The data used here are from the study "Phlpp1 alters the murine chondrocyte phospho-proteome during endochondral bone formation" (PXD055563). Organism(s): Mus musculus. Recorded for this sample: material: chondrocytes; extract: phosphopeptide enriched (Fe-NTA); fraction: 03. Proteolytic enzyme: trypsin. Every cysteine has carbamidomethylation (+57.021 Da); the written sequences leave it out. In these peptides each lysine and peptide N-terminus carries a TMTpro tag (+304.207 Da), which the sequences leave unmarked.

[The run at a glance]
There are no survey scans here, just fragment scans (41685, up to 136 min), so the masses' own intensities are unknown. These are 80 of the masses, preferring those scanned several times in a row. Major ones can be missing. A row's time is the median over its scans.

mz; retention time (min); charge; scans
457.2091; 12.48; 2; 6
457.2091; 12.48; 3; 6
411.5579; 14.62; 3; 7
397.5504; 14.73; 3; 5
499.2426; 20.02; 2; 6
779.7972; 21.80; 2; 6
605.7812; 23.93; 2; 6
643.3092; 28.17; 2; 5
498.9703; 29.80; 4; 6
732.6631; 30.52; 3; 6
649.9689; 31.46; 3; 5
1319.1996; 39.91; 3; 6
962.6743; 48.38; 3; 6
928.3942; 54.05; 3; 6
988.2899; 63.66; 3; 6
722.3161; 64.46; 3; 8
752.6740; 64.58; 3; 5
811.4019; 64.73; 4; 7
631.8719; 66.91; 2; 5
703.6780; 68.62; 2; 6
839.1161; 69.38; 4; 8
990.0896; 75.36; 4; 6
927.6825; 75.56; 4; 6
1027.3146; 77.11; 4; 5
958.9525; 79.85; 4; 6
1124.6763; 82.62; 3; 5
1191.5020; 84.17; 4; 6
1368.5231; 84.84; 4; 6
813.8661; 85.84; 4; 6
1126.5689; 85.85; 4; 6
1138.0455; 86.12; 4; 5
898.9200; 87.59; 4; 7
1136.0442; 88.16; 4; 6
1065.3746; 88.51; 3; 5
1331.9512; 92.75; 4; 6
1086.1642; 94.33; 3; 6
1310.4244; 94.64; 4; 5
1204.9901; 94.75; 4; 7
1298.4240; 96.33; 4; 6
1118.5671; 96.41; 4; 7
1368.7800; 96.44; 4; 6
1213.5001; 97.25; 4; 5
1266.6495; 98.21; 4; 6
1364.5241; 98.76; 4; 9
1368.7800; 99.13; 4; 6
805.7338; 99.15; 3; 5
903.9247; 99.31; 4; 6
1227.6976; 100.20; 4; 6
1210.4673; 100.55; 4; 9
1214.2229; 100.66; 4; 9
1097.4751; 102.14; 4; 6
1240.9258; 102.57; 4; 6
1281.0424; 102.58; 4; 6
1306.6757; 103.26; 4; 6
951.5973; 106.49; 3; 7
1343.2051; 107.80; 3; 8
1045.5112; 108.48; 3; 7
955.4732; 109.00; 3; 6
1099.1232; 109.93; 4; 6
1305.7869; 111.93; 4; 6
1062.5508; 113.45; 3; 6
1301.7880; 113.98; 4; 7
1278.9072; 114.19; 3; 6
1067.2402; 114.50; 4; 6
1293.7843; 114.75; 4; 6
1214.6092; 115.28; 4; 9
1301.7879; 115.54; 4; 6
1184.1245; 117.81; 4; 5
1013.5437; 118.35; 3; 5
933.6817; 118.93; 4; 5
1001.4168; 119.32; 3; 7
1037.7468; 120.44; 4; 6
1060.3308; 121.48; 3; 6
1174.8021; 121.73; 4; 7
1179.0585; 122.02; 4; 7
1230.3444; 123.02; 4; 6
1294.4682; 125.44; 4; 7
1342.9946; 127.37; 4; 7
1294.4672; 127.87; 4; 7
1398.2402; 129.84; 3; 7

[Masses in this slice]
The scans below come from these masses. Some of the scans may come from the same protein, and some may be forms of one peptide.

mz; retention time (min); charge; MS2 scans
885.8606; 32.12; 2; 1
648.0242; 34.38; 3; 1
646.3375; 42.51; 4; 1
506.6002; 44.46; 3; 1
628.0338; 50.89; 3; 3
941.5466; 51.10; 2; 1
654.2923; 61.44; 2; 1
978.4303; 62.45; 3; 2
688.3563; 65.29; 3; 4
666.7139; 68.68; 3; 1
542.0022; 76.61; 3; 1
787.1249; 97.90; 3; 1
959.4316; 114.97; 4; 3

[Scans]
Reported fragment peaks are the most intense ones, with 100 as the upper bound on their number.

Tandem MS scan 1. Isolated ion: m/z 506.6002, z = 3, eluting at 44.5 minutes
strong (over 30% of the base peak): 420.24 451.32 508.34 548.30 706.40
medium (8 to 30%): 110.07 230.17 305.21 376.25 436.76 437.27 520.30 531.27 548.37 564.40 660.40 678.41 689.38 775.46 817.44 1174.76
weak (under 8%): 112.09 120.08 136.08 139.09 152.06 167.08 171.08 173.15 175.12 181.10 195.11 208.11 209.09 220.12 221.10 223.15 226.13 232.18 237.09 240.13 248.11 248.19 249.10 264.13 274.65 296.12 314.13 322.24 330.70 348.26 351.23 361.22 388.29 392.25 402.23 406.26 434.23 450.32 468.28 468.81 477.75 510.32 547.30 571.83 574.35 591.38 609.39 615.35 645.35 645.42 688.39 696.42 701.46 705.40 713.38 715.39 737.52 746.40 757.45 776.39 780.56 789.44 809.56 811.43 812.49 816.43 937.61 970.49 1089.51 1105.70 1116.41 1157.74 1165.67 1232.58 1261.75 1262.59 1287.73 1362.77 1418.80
Possible sequences:
- DQPPS(ph)TGK (confidence 0.98)
Annotated peaks:
m/z 195.11: internal PP
m/z 305.21: whole tag
m/z 392.25: a1
m/z 420.24: b1
m/z 436.76: y6-H3PO4++
m/z 451.32: y1
m/z 508.34: y2
m/z 520.30: a2
m/z 531.27: b2-NH3
m/z 548.30: b2
m/z 591.38: y3-H2O
m/z 609.39: y3
m/z 645.35: b3
m/z 678.41: y4-H3PO4
m/z 775.46: y5-H3PO4
m/z 776.39: y4
m/z 811.43: b5-H3PO4
m/z 970.49: y6

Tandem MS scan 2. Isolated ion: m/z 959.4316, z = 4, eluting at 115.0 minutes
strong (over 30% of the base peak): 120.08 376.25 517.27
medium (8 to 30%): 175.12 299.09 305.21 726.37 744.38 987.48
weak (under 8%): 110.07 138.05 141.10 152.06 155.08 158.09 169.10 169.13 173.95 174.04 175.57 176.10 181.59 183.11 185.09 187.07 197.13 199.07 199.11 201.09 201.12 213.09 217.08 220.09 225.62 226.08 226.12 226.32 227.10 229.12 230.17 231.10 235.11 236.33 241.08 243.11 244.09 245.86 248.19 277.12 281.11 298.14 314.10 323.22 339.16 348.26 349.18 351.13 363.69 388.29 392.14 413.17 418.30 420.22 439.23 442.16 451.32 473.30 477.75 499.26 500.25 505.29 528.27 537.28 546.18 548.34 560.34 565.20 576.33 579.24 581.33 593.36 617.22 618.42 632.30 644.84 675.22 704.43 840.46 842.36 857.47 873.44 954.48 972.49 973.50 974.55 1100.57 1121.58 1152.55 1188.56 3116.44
Possible sequences:
- APSS(ph)DLDTDAEGDDFELLDQSELNQLDPASSR (confidence 0.85)
- anything else (confidence 0.15)
Annotated peaks:
m/z 120.08: immonium F
m/z 141.10: internal PA-CO
m/z 158.09: y1-NH3
m/z 169.10: internal PA
m/z 175.12: y1
m/z 185.09: internal PS
m/z 187.07: internal DA
m/z 199.07: internal DT-H2O
m/z 201.09: internal AE
m/z 201.12: internal DL-CO
m/z 213.09: internal DP
m/z 217.08: internal DT
m/z 229.12: internal DL
m/z 243.11: internal NQ
m/z 244.09: internal DQ
m/z 277.12: internal FE
m/z 305.21: whole tag
m/z 348.26: a1
m/z 349.18: y3
m/z 376.25: b1
m/z 392.14: internal DFE
m/z 420.22: y4
m/z 473.30: b2
m/z 499.26: y5-H2O
m/z 500.25: y5-NH3
m/z 517.27: y5
m/z 560.34: b3
m/z 632.30: y6
m/z 744.38: b5-H3PO4
m/z 842.36: b5
m/z 857.47: b6-H3PO4
m/z 873.44: y8
m/z 972.49: b7-H3PO4
m/z 973.50: b7-H3PO4 isotope
m/z 987.48: y9
m/z 1100.57: y10
m/z 1188.56: b9-H3PO4

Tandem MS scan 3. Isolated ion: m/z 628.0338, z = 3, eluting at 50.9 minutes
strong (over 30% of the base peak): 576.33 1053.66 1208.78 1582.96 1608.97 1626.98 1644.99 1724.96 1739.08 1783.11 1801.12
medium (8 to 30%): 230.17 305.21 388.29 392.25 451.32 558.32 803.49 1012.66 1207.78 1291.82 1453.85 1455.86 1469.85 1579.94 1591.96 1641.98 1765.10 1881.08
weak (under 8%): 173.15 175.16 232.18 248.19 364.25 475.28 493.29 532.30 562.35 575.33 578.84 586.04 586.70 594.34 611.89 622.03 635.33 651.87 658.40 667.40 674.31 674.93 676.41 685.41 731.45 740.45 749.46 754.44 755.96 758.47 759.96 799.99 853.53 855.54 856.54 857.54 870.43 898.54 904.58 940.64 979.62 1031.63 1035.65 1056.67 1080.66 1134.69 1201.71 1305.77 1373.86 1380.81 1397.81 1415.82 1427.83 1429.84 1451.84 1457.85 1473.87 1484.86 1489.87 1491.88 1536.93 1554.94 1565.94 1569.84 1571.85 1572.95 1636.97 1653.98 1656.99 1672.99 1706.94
Possible sequences:
- STT(ph)PVKEK (confidence 0.99)
Annotated peaks:
m/z 305.21: whole tag
m/z 364.25: a1
m/z 392.25: b1
m/z 451.32: y1
m/z 475.28: b2-H2O
m/z 493.29: b2
m/z 562.35: y2-H2O
m/z 576.33: b3-H3PO4
m/z 622.03: prec-H2O+++
m/z 651.87: b6++
m/z 667.40: b7-H3PO4++
m/z 674.31: b3
m/z 870.43: b5
m/z 1012.66: y3
m/z 1208.78: y5
m/z 1291.82: y6-H3PO4

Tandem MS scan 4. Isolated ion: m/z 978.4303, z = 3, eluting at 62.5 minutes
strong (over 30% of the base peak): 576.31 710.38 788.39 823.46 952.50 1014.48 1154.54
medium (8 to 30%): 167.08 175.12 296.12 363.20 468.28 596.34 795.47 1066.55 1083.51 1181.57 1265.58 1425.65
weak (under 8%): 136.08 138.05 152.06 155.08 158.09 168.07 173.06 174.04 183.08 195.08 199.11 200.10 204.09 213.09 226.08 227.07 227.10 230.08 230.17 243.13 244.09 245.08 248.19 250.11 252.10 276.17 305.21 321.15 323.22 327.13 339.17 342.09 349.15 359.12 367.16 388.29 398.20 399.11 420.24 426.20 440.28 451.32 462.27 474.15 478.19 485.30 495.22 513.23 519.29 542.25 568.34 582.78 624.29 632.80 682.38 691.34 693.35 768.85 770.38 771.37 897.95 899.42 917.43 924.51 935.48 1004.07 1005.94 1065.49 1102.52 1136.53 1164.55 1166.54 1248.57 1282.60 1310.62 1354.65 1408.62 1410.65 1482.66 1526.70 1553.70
Possible sequences:
- YQNLENDEDGAQAS(ph)PEPDGGVSTR (confidence 0.99)
Annotated peaks:
m/z 136.08: immonium Y
m/z 158.09: y1-NH3
m/z 173.06: internal DG
m/z 175.12: y1
m/z 199.11: internal PE-CO
m/z 200.10: internal AQ
m/z 213.09: internal PD
m/z 226.08: internal EN-H2O
m/z 227.07: internal DE-H2O
m/z 227.10: internal PE
m/z 230.08: internal ND
m/z 243.13: internal LE
m/z 244.09: internal EN
m/z 245.08: internal DE
m/z 276.17: y2
m/z 305.21: whole tag
m/z 327.13: internal PDGG
m/z 359.12: internal END
m/z 363.20: y3
m/z 426.20: internal PDGGV
m/z 440.28: a1
m/z 462.27: y4
m/z 468.28: b1
m/z 474.15: internal NDED
m/z 513.23: internal PDGGVS
m/z 519.29: y5
m/z 542.25: y11-H3PO4++
m/z 568.34: a2
m/z 576.31: y6
m/z 596.34: b2
m/z 682.38: a3
m/z 691.34: y7
m/z 693.35: b3-NH3
m/z 710.38: b3
m/z 770.38: y8-H2O
m/z 771.37: y8-NH3
m/z 788.39: y8
m/z 795.47: a4
m/z 823.46: b4
m/z 899.42: y9-H2O
m/z 917.43: y9
m/z 924.51: a5
m/z 935.48: b5-NH3
m/z 952.50: b5
m/z 1014.48: y10
m/z 1066.55: b6
m/z 1083.51: y11-H3PO4
m/z 1154.54: y12-H3PO4
m/z 1164.55: b7-NH3
m/z 1181.57: b7
m/z 1282.60: y13-H3PO4
m/z 1310.62: b8
m/z 1408.62: b9-NH3
m/z 1410.65: y15-H3PO4
m/z 1425.65: b9
m/z 1482.66: b10
m/z 1553.70: b11

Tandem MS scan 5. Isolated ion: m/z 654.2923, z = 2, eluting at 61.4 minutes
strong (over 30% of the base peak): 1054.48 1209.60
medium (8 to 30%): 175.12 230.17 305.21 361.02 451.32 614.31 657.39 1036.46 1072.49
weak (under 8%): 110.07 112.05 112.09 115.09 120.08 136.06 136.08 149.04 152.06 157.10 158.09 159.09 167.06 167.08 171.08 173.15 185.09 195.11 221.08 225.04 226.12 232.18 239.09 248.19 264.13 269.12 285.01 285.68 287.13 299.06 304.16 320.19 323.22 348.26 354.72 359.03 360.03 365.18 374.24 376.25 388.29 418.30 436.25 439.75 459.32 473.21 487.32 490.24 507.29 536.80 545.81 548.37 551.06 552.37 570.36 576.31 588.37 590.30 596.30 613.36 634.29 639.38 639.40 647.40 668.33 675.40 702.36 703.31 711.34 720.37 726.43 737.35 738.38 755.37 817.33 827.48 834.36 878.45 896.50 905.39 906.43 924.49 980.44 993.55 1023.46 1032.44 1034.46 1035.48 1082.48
Possible sequences:
- AMS(ph)GSWER (confidence 0.90)
Annotated peaks:
m/z 112.09: immonium R-NH3
m/z 158.09: y1-NH3
m/z 159.09: immonium W
m/z 175.12: y1
m/z 287.13: y2-NH3
m/z 304.16: y2
m/z 305.21: whole tag
m/z 348.26: a1
m/z 376.25: b1
m/z 473.21: y3-NH3
m/z 490.24: y3
m/z 507.29: b2
m/z 576.31: b3-H3PO4
m/z 634.29: y5
m/z 703.31: y6-H3PO4
m/z 720.37: b5-H3PO4
m/z 834.36: y7-H3PO4
m/z 1035.48: b7-H3PO4

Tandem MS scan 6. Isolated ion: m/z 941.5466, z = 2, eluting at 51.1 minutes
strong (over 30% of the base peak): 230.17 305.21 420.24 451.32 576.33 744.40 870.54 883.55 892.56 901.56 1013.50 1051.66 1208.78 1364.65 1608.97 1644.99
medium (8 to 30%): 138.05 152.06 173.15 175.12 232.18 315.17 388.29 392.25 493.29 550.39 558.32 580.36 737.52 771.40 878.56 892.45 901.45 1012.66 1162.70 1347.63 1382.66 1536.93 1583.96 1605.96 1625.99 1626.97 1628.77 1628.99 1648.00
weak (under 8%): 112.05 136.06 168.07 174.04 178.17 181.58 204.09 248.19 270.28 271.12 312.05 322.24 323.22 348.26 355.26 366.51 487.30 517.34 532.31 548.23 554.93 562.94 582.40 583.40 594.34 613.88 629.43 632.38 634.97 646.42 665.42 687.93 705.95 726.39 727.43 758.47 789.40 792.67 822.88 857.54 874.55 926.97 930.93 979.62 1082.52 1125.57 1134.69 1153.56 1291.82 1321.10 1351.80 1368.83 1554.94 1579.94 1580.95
Same neutral mass as scan 3, at another charge and at about the same time. Shared peaks include that scan's b1, b2, y1, y3 and y5.
Possible sequences:
- STT(ph)PVKEK (confidence 0.99)
Annotated peaks:
m/z 305.21: whole tag
m/z 392.25: b1
m/z 451.32: y1
m/z 493.29: b2
m/z 576.33: b3-H3PO4
m/z 580.36: y2
m/z 629.43: internal PVK
m/z 646.42: y6-H3PO4++
m/z 758.47: internal PVKE
m/z 892.56: prec-H3PO4++
m/z 1012.66: y3
m/z 1208.78: y5
m/z 1291.82: y6-H3PO4

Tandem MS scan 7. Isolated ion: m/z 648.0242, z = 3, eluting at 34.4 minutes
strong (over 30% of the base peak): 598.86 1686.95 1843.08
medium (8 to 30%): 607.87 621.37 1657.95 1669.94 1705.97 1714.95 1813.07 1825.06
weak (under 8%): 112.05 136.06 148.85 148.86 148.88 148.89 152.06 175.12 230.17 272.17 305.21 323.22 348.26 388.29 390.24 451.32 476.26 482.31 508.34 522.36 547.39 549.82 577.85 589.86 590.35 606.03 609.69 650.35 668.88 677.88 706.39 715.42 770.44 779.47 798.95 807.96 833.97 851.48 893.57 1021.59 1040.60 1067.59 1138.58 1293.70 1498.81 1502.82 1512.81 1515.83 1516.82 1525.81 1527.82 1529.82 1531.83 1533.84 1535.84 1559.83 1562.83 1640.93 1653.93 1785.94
Possible sequences:
- KSS(ph)GDRDGK (confidence 0.55)
- KS(ph)SGDRDGK (confidence 0.35)
Same sequence; the site is what is uncertain.
Annotated peaks (first sequence):
m/z 305.21: whole tag
m/z 390.24: y4++
m/z 451.32: y1
m/z 476.26: y6++
m/z 508.34: y2
m/z 668.88: b7-H3PO4++
m/z 779.47: y4
m/z 893.57: b3-H3PO4

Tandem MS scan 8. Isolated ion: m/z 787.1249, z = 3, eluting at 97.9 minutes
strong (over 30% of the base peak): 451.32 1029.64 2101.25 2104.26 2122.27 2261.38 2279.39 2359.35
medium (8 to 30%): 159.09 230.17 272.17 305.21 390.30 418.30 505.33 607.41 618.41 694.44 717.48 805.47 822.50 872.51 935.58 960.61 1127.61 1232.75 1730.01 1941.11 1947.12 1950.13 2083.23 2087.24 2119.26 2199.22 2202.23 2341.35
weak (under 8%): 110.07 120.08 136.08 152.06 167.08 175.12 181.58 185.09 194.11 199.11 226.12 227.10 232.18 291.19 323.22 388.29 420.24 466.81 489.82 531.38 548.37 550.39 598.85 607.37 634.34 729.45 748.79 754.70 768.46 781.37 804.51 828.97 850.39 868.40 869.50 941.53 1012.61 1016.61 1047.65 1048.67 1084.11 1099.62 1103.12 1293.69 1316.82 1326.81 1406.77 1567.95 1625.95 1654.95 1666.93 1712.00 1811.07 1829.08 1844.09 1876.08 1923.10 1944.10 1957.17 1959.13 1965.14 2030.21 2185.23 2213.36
Possible sequences:
- LSLVSRS(ph)PSLLQSGVK (confidence 0.99)
Annotated peaks:
m/z 305.21: whole tag
m/z 390.30: a1
m/z 418.30: b1
m/z 451.32: y1
m/z 505.33: b2
m/z 550.39: y2
m/z 607.37: b9-H3PO4++
m/z 607.41: y3
m/z 618.41: b3
m/z 694.44: y4
m/z 717.48: b4
m/z 804.51: b5
m/z 805.47: y5-NH3
m/z 822.50: y5
m/z 935.58: y6
m/z 960.61: b6
m/z 1029.64: b7-H3PO4
m/z 1048.67: y7
m/z 1099.62: a7
m/z 1127.61: b7
m/z 1232.75: y9
m/z 1293.69: b9-H2O
m/z 1326.81: b10-H3PO4
m/z 1406.77: b10-H2O
m/z 1567.95: b12-H3PO4
m/z 1712.00: b14-H3PO4
m/z 1811.07: b15-H3PO4
m/z 1844.09: y15-H3PO4
m/z 2359.35: prec

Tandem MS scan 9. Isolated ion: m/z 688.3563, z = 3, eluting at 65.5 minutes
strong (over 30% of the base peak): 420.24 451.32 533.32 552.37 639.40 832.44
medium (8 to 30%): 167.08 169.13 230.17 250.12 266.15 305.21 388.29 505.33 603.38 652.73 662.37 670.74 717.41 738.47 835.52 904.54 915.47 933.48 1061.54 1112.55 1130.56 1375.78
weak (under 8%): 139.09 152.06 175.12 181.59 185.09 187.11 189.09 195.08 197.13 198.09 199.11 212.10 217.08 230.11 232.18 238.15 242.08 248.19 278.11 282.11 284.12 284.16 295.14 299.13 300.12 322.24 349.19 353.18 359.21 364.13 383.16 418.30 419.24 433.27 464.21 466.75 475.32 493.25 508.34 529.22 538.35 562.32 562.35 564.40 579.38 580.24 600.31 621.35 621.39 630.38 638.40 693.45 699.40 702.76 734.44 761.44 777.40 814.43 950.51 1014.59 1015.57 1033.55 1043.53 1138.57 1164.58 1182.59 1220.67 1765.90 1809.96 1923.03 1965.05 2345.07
Possible sequences:
- DIPSDTQS(ph)PVSTK (confidence 0.99)
Annotated peaks:
m/z 167.08: internal PS-H2O
m/z 169.13: internal PV-CO
m/z 185.09: internal PS
m/z 187.11: internal VS
m/z 189.09: internal ST
m/z 197.13: internal PV
m/z 212.10: internal TQ-H2O
m/z 217.08: internal DT
m/z 230.11: internal TQ
m/z 266.15: internal PVS-H2O
m/z 282.11: internal PSD-H2O
m/z 284.16: internal PVS
m/z 300.12: internal PSD
m/z 305.21: whole tag
m/z 364.13: internal S(ph)PV
m/z 420.24: b1
m/z 451.32: y1
m/z 493.25: y6-NH3++
m/z 505.33: a2
m/z 529.22: internal PSDTQ
m/z 533.32: b2
m/z 552.37: y2
m/z 621.39: y3-H2O
m/z 630.38: b3
m/z 639.40: y3
m/z 699.40: b4-H2O
m/z 717.41: b4
m/z 738.47: y4
m/z 814.43: b5-H2O
m/z 832.44: b5
m/z 835.52: y5
m/z 904.54: y6-H3PO4
m/z 915.47: b6-H2O
m/z 933.48: b6
m/z 1033.55: a7
m/z 1043.53: b7-H2O
m/z 1061.54: b7

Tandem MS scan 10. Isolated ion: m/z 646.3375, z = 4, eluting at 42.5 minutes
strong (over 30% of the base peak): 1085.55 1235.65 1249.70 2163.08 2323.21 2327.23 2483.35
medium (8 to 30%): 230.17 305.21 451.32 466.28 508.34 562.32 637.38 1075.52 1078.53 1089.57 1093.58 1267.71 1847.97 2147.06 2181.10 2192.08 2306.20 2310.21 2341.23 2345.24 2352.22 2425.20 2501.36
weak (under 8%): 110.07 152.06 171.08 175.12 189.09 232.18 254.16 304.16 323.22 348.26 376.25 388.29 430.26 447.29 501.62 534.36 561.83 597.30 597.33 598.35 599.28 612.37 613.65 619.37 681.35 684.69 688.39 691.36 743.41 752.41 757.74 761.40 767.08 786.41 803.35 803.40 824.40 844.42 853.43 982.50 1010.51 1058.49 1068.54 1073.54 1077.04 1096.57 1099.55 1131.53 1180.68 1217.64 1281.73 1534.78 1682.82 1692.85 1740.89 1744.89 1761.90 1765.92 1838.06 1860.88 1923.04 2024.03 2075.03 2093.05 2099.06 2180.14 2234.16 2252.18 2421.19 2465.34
Possible sequences:
- AADEKGS(ph)PRTEDEGK (confidence 0.95)
Annotated peaks:
m/z 305.21: whole tag
m/z 348.26: a1
m/z 376.25: b1
m/z 447.29: b2
m/z 451.32: y1
m/z 508.34: y2
m/z 562.32: b3
m/z 599.28: internal PRTED
m/z 619.37: y3-H2O
m/z 637.38: y3
m/z 681.35: y10-H3PO4++
m/z 691.36: b4
m/z 752.41: y4
m/z 982.50: y6
m/z 1180.68: b6
m/z 1217.64: y8-H2O
m/z 1235.65: y8
m/z 1249.70: b7-H3PO4
m/z 1847.97: b12-H3PO4
m/z 1923.04: y12-H3PO4

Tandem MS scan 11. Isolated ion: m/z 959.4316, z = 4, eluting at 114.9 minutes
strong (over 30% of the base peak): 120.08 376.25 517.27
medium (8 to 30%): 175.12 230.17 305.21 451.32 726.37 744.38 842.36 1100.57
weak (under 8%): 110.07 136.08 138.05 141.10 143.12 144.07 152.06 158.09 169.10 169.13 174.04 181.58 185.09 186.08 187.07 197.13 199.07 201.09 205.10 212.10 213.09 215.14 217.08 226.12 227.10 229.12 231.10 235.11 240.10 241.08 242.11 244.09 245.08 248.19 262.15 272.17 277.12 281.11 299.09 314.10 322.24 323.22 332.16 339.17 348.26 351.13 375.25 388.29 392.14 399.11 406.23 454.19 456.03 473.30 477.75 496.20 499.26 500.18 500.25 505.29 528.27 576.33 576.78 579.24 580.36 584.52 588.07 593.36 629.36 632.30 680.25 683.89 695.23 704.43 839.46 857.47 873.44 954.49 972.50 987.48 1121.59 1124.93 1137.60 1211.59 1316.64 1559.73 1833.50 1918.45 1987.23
Possible sequences:
- APS(ph)SDLDTDAEGDDFELLDQSELNQLDPASSR (confidence 0.45)
- APSS(ph)DLDTDAEGDDFELLDQSELNQLDPASSR (confidence 0.45)
Same sequence; the site is what is uncertain.
Annotated peaks (first sequence):
m/z 120.08: immonium F
m/z 141.10: internal PA-CO
m/z 158.09: y1-NH3
m/z 169.10: internal PA
m/z 175.12: y1
m/z 185.09: internal DP-CO
m/z 187.07: internal DA
m/z 199.07: internal DT-H2O
m/z 201.09: internal AE
m/z 213.09: internal DP
m/z 217.08: internal DT
m/z 229.12: internal DL
m/z 244.09: internal DQ
m/z 262.15: y2
m/z 277.12: internal FE
m/z 305.21: whole tag
m/z 332.16: y3-NH3
m/z 348.26: a1
m/z 376.25: b1
m/z 392.14: internal DFE
m/z 473.30: b2
m/z 499.26: y5-H2O
m/z 500.25: y5-NH3
m/z 517.27: y5
m/z 629.36: b4-H3PO4
m/z 632.30: y6
m/z 695.23: internal PS(ph)SDLD
m/z 744.38: b5-H3PO4
m/z 842.36: b5
m/z 857.47: b6-H3PO4
m/z 873.44: y8
m/z 972.50: b7-H3PO4
m/z 987.48: y9
m/z 1100.57: y10
m/z 1211.59: y11-H2O
m/z 1316.64: y12
m/z 1559.73: y14

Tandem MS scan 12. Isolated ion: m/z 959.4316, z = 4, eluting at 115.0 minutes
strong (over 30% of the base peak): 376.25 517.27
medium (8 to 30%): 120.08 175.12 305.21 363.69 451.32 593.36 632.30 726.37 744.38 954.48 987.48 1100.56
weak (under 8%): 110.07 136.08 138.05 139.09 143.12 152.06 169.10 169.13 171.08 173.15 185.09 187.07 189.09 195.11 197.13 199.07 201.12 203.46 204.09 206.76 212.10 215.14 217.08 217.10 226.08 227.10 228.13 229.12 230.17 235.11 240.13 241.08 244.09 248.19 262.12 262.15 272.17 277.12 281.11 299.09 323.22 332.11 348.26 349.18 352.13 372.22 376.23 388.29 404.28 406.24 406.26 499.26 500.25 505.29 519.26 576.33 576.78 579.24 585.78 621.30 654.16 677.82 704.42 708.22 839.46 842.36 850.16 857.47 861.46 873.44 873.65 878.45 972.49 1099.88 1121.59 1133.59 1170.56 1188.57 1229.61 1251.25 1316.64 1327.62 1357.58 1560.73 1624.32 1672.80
Same precursor as scan 2 and at about the same time. The peaks in common include scan 2's b5, y1, y3, y5, y6, y8, y9 and y10.
Possible sequences:
- APSS(ph)DLDTDAEGDDFELLDQSELNQLDPASSR (confidence 0.50)
- APS(ph)SDLDTDAEGDDFELLDQSELNQLDPASSR (confidence 0.50)
Same sequence; the site is what is uncertain.
Annotated peaks (first sequence):
m/z 120.08: immonium F
m/z 169.10: internal PA
m/z 175.12: y1
m/z 185.09: internal PS
m/z 187.07: internal DA
m/z 189.09: internal DT-CO
m/z 199.07: internal DT-H2O
m/z 201.12: internal DL-CO
m/z 217.08: internal DT
m/z 228.13: internal LN
m/z 229.12: internal DL
m/z 244.09: internal DQ
m/z 262.15: y2
m/z 277.12: internal FE
m/z 305.21: whole tag
m/z 332.11: internal DTD
m/z 348.26: a1
m/z 349.18: y3
m/z 376.25: b1
m/z 499.26: y5-H2O
m/z 500.25: y5-NH3
m/z 517.27: y5
m/z 632.30: y6
m/z 744.38: b5-H3PO4
m/z 842.36: b5
m/z 857.47: b6-H3PO4
m/z 873.44: y8
m/z 972.49: b7-H3PO4
m/z 987.48: y9
m/z 1100.56: y10
m/z 1188.57: b9-H3PO4
m/z 1229.61: y11
m/z 1316.64: y12
m/z 1357.58: b10
m/z 1672.80: y15

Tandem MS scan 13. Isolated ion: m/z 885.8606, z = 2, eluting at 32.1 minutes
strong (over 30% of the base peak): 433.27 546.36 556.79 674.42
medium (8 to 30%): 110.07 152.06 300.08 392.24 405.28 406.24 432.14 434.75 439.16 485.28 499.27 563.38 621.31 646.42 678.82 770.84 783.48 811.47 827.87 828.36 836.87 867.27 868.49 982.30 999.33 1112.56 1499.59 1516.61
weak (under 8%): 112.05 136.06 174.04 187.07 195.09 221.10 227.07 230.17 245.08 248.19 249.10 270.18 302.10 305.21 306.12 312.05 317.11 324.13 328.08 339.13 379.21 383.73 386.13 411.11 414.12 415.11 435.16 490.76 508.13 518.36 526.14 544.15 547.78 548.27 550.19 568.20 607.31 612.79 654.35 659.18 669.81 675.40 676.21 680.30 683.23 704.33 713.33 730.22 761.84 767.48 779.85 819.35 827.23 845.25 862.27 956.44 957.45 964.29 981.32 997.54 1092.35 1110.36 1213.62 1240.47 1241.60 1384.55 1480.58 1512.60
Possible sequences:
- QLQHGEDEDS(ph)DN (confidence 0.99)
Annotated peaks:
m/z 110.07: immonium H
m/z 187.07: internal GE
m/z 195.09: internal HG
m/z 227.07: internal ED-H2O
m/z 245.08: internal ED
m/z 302.10: internal GED
m/z 305.21: whole tag
m/z 306.12: internal HGE-H2O
m/z 317.11: y3-H3PO4
m/z 324.13: internal HGE
m/z 379.21: internal LQH
m/z 405.28: a1
m/z 432.14: y4-H3PO4
m/z 433.27: b1
m/z 439.16: internal HGED
m/z 490.76: b6-NH3++
m/z 499.27: b6++
m/z 518.36: a2
m/z 546.36: b2
m/z 547.78: b7-H2O++
m/z 548.27: b7-NH3++
m/z 556.79: b7++
m/z 612.79: b8-NH3++
m/z 621.31: b8++
m/z 646.42: a3
m/z 669.81: b9-H2O++
m/z 674.42: b3
m/z 676.21: y6-H3PO4
m/z 678.82: b9++
m/z 713.33: b10-H3PO4++
m/z 770.84: b11-H3PO4++
m/z 783.48: a4
m/z 811.47: b4
m/z 836.87: prec-H3PO4++
m/z 862.27: y8-H3PO4
m/z 868.49: b5
m/z 997.54: b6
m/z 999.33: y9-H3PO4
m/z 1112.56: b7
m/z 1213.62: a8
m/z 1240.47: y11-H3PO4
m/z 1241.60: b8

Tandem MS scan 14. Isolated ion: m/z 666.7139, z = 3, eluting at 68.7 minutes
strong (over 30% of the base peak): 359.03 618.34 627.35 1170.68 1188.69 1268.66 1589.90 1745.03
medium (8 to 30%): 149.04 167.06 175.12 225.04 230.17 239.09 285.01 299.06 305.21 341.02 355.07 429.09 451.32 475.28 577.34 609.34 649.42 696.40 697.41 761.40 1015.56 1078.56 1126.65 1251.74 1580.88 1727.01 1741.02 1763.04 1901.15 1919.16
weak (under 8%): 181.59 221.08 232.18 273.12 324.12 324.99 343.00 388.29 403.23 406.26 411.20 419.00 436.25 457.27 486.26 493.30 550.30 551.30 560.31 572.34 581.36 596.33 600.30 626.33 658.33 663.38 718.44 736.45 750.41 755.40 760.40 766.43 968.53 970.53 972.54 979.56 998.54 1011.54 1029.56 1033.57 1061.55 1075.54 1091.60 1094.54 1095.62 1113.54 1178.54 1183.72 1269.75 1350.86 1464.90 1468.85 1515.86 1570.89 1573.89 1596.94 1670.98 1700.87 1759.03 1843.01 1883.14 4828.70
Possible sequences:
- MNLSKS(ph)PTK (confidence 0.70)
- MNLS(ph)KSPTK (confidence 0.15)
Same sequence; the site is what is uncertain.
Annotated peaks (first sequence):
m/z 305.21: whole tag
m/z 436.25: b1
m/z 451.32: y1
m/z 550.30: b2
m/z 649.42: y3
m/z 663.38: b3
m/z 718.44: y4-H3PO4
m/z 750.41: b4
m/z 1251.74: b6-H3PO4
m/z 1350.86: y7-H3PO4
m/z 1464.90: y8-H3PO4

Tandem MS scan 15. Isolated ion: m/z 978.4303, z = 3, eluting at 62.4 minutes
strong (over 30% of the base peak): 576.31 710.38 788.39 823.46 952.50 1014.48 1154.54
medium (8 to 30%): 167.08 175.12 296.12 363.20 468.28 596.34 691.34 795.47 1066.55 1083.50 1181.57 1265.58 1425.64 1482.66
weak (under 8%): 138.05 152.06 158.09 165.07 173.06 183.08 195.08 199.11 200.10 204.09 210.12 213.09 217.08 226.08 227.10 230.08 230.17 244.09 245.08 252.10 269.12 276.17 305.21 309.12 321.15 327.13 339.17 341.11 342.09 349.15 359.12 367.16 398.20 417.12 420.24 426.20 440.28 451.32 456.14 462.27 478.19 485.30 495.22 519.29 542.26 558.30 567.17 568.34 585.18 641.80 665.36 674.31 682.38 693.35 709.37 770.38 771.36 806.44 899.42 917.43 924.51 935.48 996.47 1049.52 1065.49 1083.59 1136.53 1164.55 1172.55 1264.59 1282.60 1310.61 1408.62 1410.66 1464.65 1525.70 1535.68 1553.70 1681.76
The same precursor as scan 4 and at about the same time. The peaks in common include that scan's y3, y4, y5, y6, y7, y8, y9 and y10.
Possible sequences:
- YQNLENDEDGAQAS(ph)PEPDGGVSTR (confidence 0.99)
Annotated peaks:
m/z 158.09: y1-NH3
m/z 173.06: internal DG
m/z 175.12: y1
m/z 199.11: internal PE-CO
m/z 200.10: internal AQ
m/z 213.09: internal PD
m/z 217.08: internal DE-CO
m/z 226.08: internal EN-H2O
m/z 227.10: internal PE
m/z 230.08: internal ND
m/z 244.09: internal EN
m/z 245.08: internal DE
m/z 276.17: y2
m/z 305.21: whole tag
m/z 327.13: internal PDGG
m/z 341.11: internal END-H2O
m/z 359.12: internal END
m/z 363.20: y3
m/z 417.12: internal DEDG
m/z 426.20: internal PDGGV
m/z 440.28: a1
m/z 462.27: y4
m/z 468.28: b1
m/z 519.29: y5
m/z 542.26: y11-H3PO4++
m/z 558.30: y6-H2O
m/z 568.34: a2
m/z 576.31: y6
m/z 596.34: b2
m/z 641.80: y13-H3PO4++
m/z 674.31: y7-NH3
m/z 682.38: a3
m/z 691.34: y7
m/z 693.35: b3-NH3
m/z 710.38: b3
m/z 770.38: y8-H2O
m/z 771.36: y8-NH3
m/z 788.39: y8
m/z 795.47: a4
m/z 806.44: b4-NH3
m/z 823.46: b4
m/z 899.42: y9-H2O
m/z 917.43: y9
m/z 924.51: a5
m/z 935.48: b5-NH3
m/z 952.50: b5
m/z 996.47: y10-H2O
m/z 1014.48: y10
m/z 1049.52: b6-NH3
m/z 1066.55: b6
m/z 1083.50: y11-H3PO4
m/z 1154.54: y12-H3PO4
m/z 1164.55: b7-NH3
m/z 1181.57: b7
m/z 1282.60: y13-H3PO4
m/z 1310.61: b8
m/z 1408.62: b9-NH3
m/z 1410.66: y15-H3PO4
m/z 1425.64: b9
m/z 1464.65: b10-H2O
m/z 1482.66: b10
m/z 1525.70: a11
m/z 1535.68: b11-H2O
m/z 1553.70: b11
m/z 1681.76: b12

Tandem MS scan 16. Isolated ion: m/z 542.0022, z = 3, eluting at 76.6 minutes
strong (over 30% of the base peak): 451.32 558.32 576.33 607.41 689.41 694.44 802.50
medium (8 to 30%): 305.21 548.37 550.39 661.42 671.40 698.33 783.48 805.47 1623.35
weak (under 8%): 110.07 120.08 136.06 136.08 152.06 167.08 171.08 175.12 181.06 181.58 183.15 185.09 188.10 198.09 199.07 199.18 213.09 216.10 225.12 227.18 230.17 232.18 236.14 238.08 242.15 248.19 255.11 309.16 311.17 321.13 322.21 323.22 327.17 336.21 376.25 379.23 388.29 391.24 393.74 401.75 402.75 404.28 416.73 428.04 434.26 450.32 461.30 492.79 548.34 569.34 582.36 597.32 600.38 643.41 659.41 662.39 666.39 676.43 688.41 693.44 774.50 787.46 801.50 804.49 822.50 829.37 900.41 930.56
Compared with scan 8, this peptide measures about 735.37 Da lighter. Recurring here: scan 8's y1, y2, y3, y4 and y5.
Possible sequences:
- SPSLLQSGVK (confidence 0.99)
Annotated peaks:
m/z 167.08: internal PS-H2O
m/z 185.09: internal PS
m/z 188.10: internal QS-CO
m/z 198.09: internal QS-H2O
m/z 199.18: internal LL-CO
m/z 216.10: internal QS
m/z 227.18: internal LL
m/z 242.15: internal LQ
m/z 305.21: whole tag
m/z 402.75: y5-H2O++
m/z 451.32: y1
m/z 461.30: a2
m/z 548.34: a3
m/z 550.39: y2
m/z 558.32: b3-H2O
m/z 576.33: b3
m/z 607.41: y3
m/z 661.42: a4
m/z 671.40: b4-H2O
m/z 676.43: y4-H2O
m/z 689.41: b4
m/z 694.44: y4
m/z 774.50: a5
m/z 802.50: b5
m/z 804.49: y5-H2O
m/z 805.47: y5-NH3
m/z 822.50: y5
m/z 930.56: b6

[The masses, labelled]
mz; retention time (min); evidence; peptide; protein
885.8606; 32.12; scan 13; QLQHGEDEDS(ph)DN; Mybbp1a
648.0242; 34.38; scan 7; KSS(ph)GDRDGK (site uncertain); Srek1
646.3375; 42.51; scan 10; AADEKGS(ph)PRTEDEGK; Srek1
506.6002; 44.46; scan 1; DQPPS(ph)TGK; Mybbp1a
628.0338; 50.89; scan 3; STT(ph)PVKEK; Srek1
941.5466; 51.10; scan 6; STT(ph)PVKEK; Srek1
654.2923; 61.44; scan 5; AMS(ph)GSWER; Retreg3
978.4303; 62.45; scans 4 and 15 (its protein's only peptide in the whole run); YQNLENDEDGAQAS(ph)PEPDGGVSTR; Tmem134 (rests on one peptide)
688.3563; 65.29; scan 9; DIPSDTQS(ph)PVSTK; Mybbp1a
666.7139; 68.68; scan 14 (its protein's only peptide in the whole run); MNLSKS(ph)PTK (site uncertain); Znf326 (rests on one peptide)
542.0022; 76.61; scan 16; SPSLLQSGVK; Mybbp1a
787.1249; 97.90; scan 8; LSLVSRS(ph)PSLLQSGVK; Mybbp1a
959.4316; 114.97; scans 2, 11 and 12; APSS(ph)DLDTDAEGDDFELLDQSELNQLDPASSR; Retreg3

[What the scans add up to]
- Scans 1, 8, 9, 13 and 16: 5 peptides of Myb-binding protein 1A (Mybbp1a, Q7TPV4). These scans cover residues 713-724, 1157-1169, 1215-1222 and 1317-1332 of its 1344 residues.
- Scans 2, 5, 11 and 12: 2 peptides of Reticulophagy regulator 3 (Retreg3, Q9CQV4). These scans cover residues 24-31 and 433-464 of its 466 residues.
- Scans 3, 6, 7 and 10: 3 peptides of Splicing regulatory glutamine/lysine-rich protein 1 (Srek1, Q8BZX4). These scans cover residues 425-433, 439-446 and 459-473 of its 494 residues.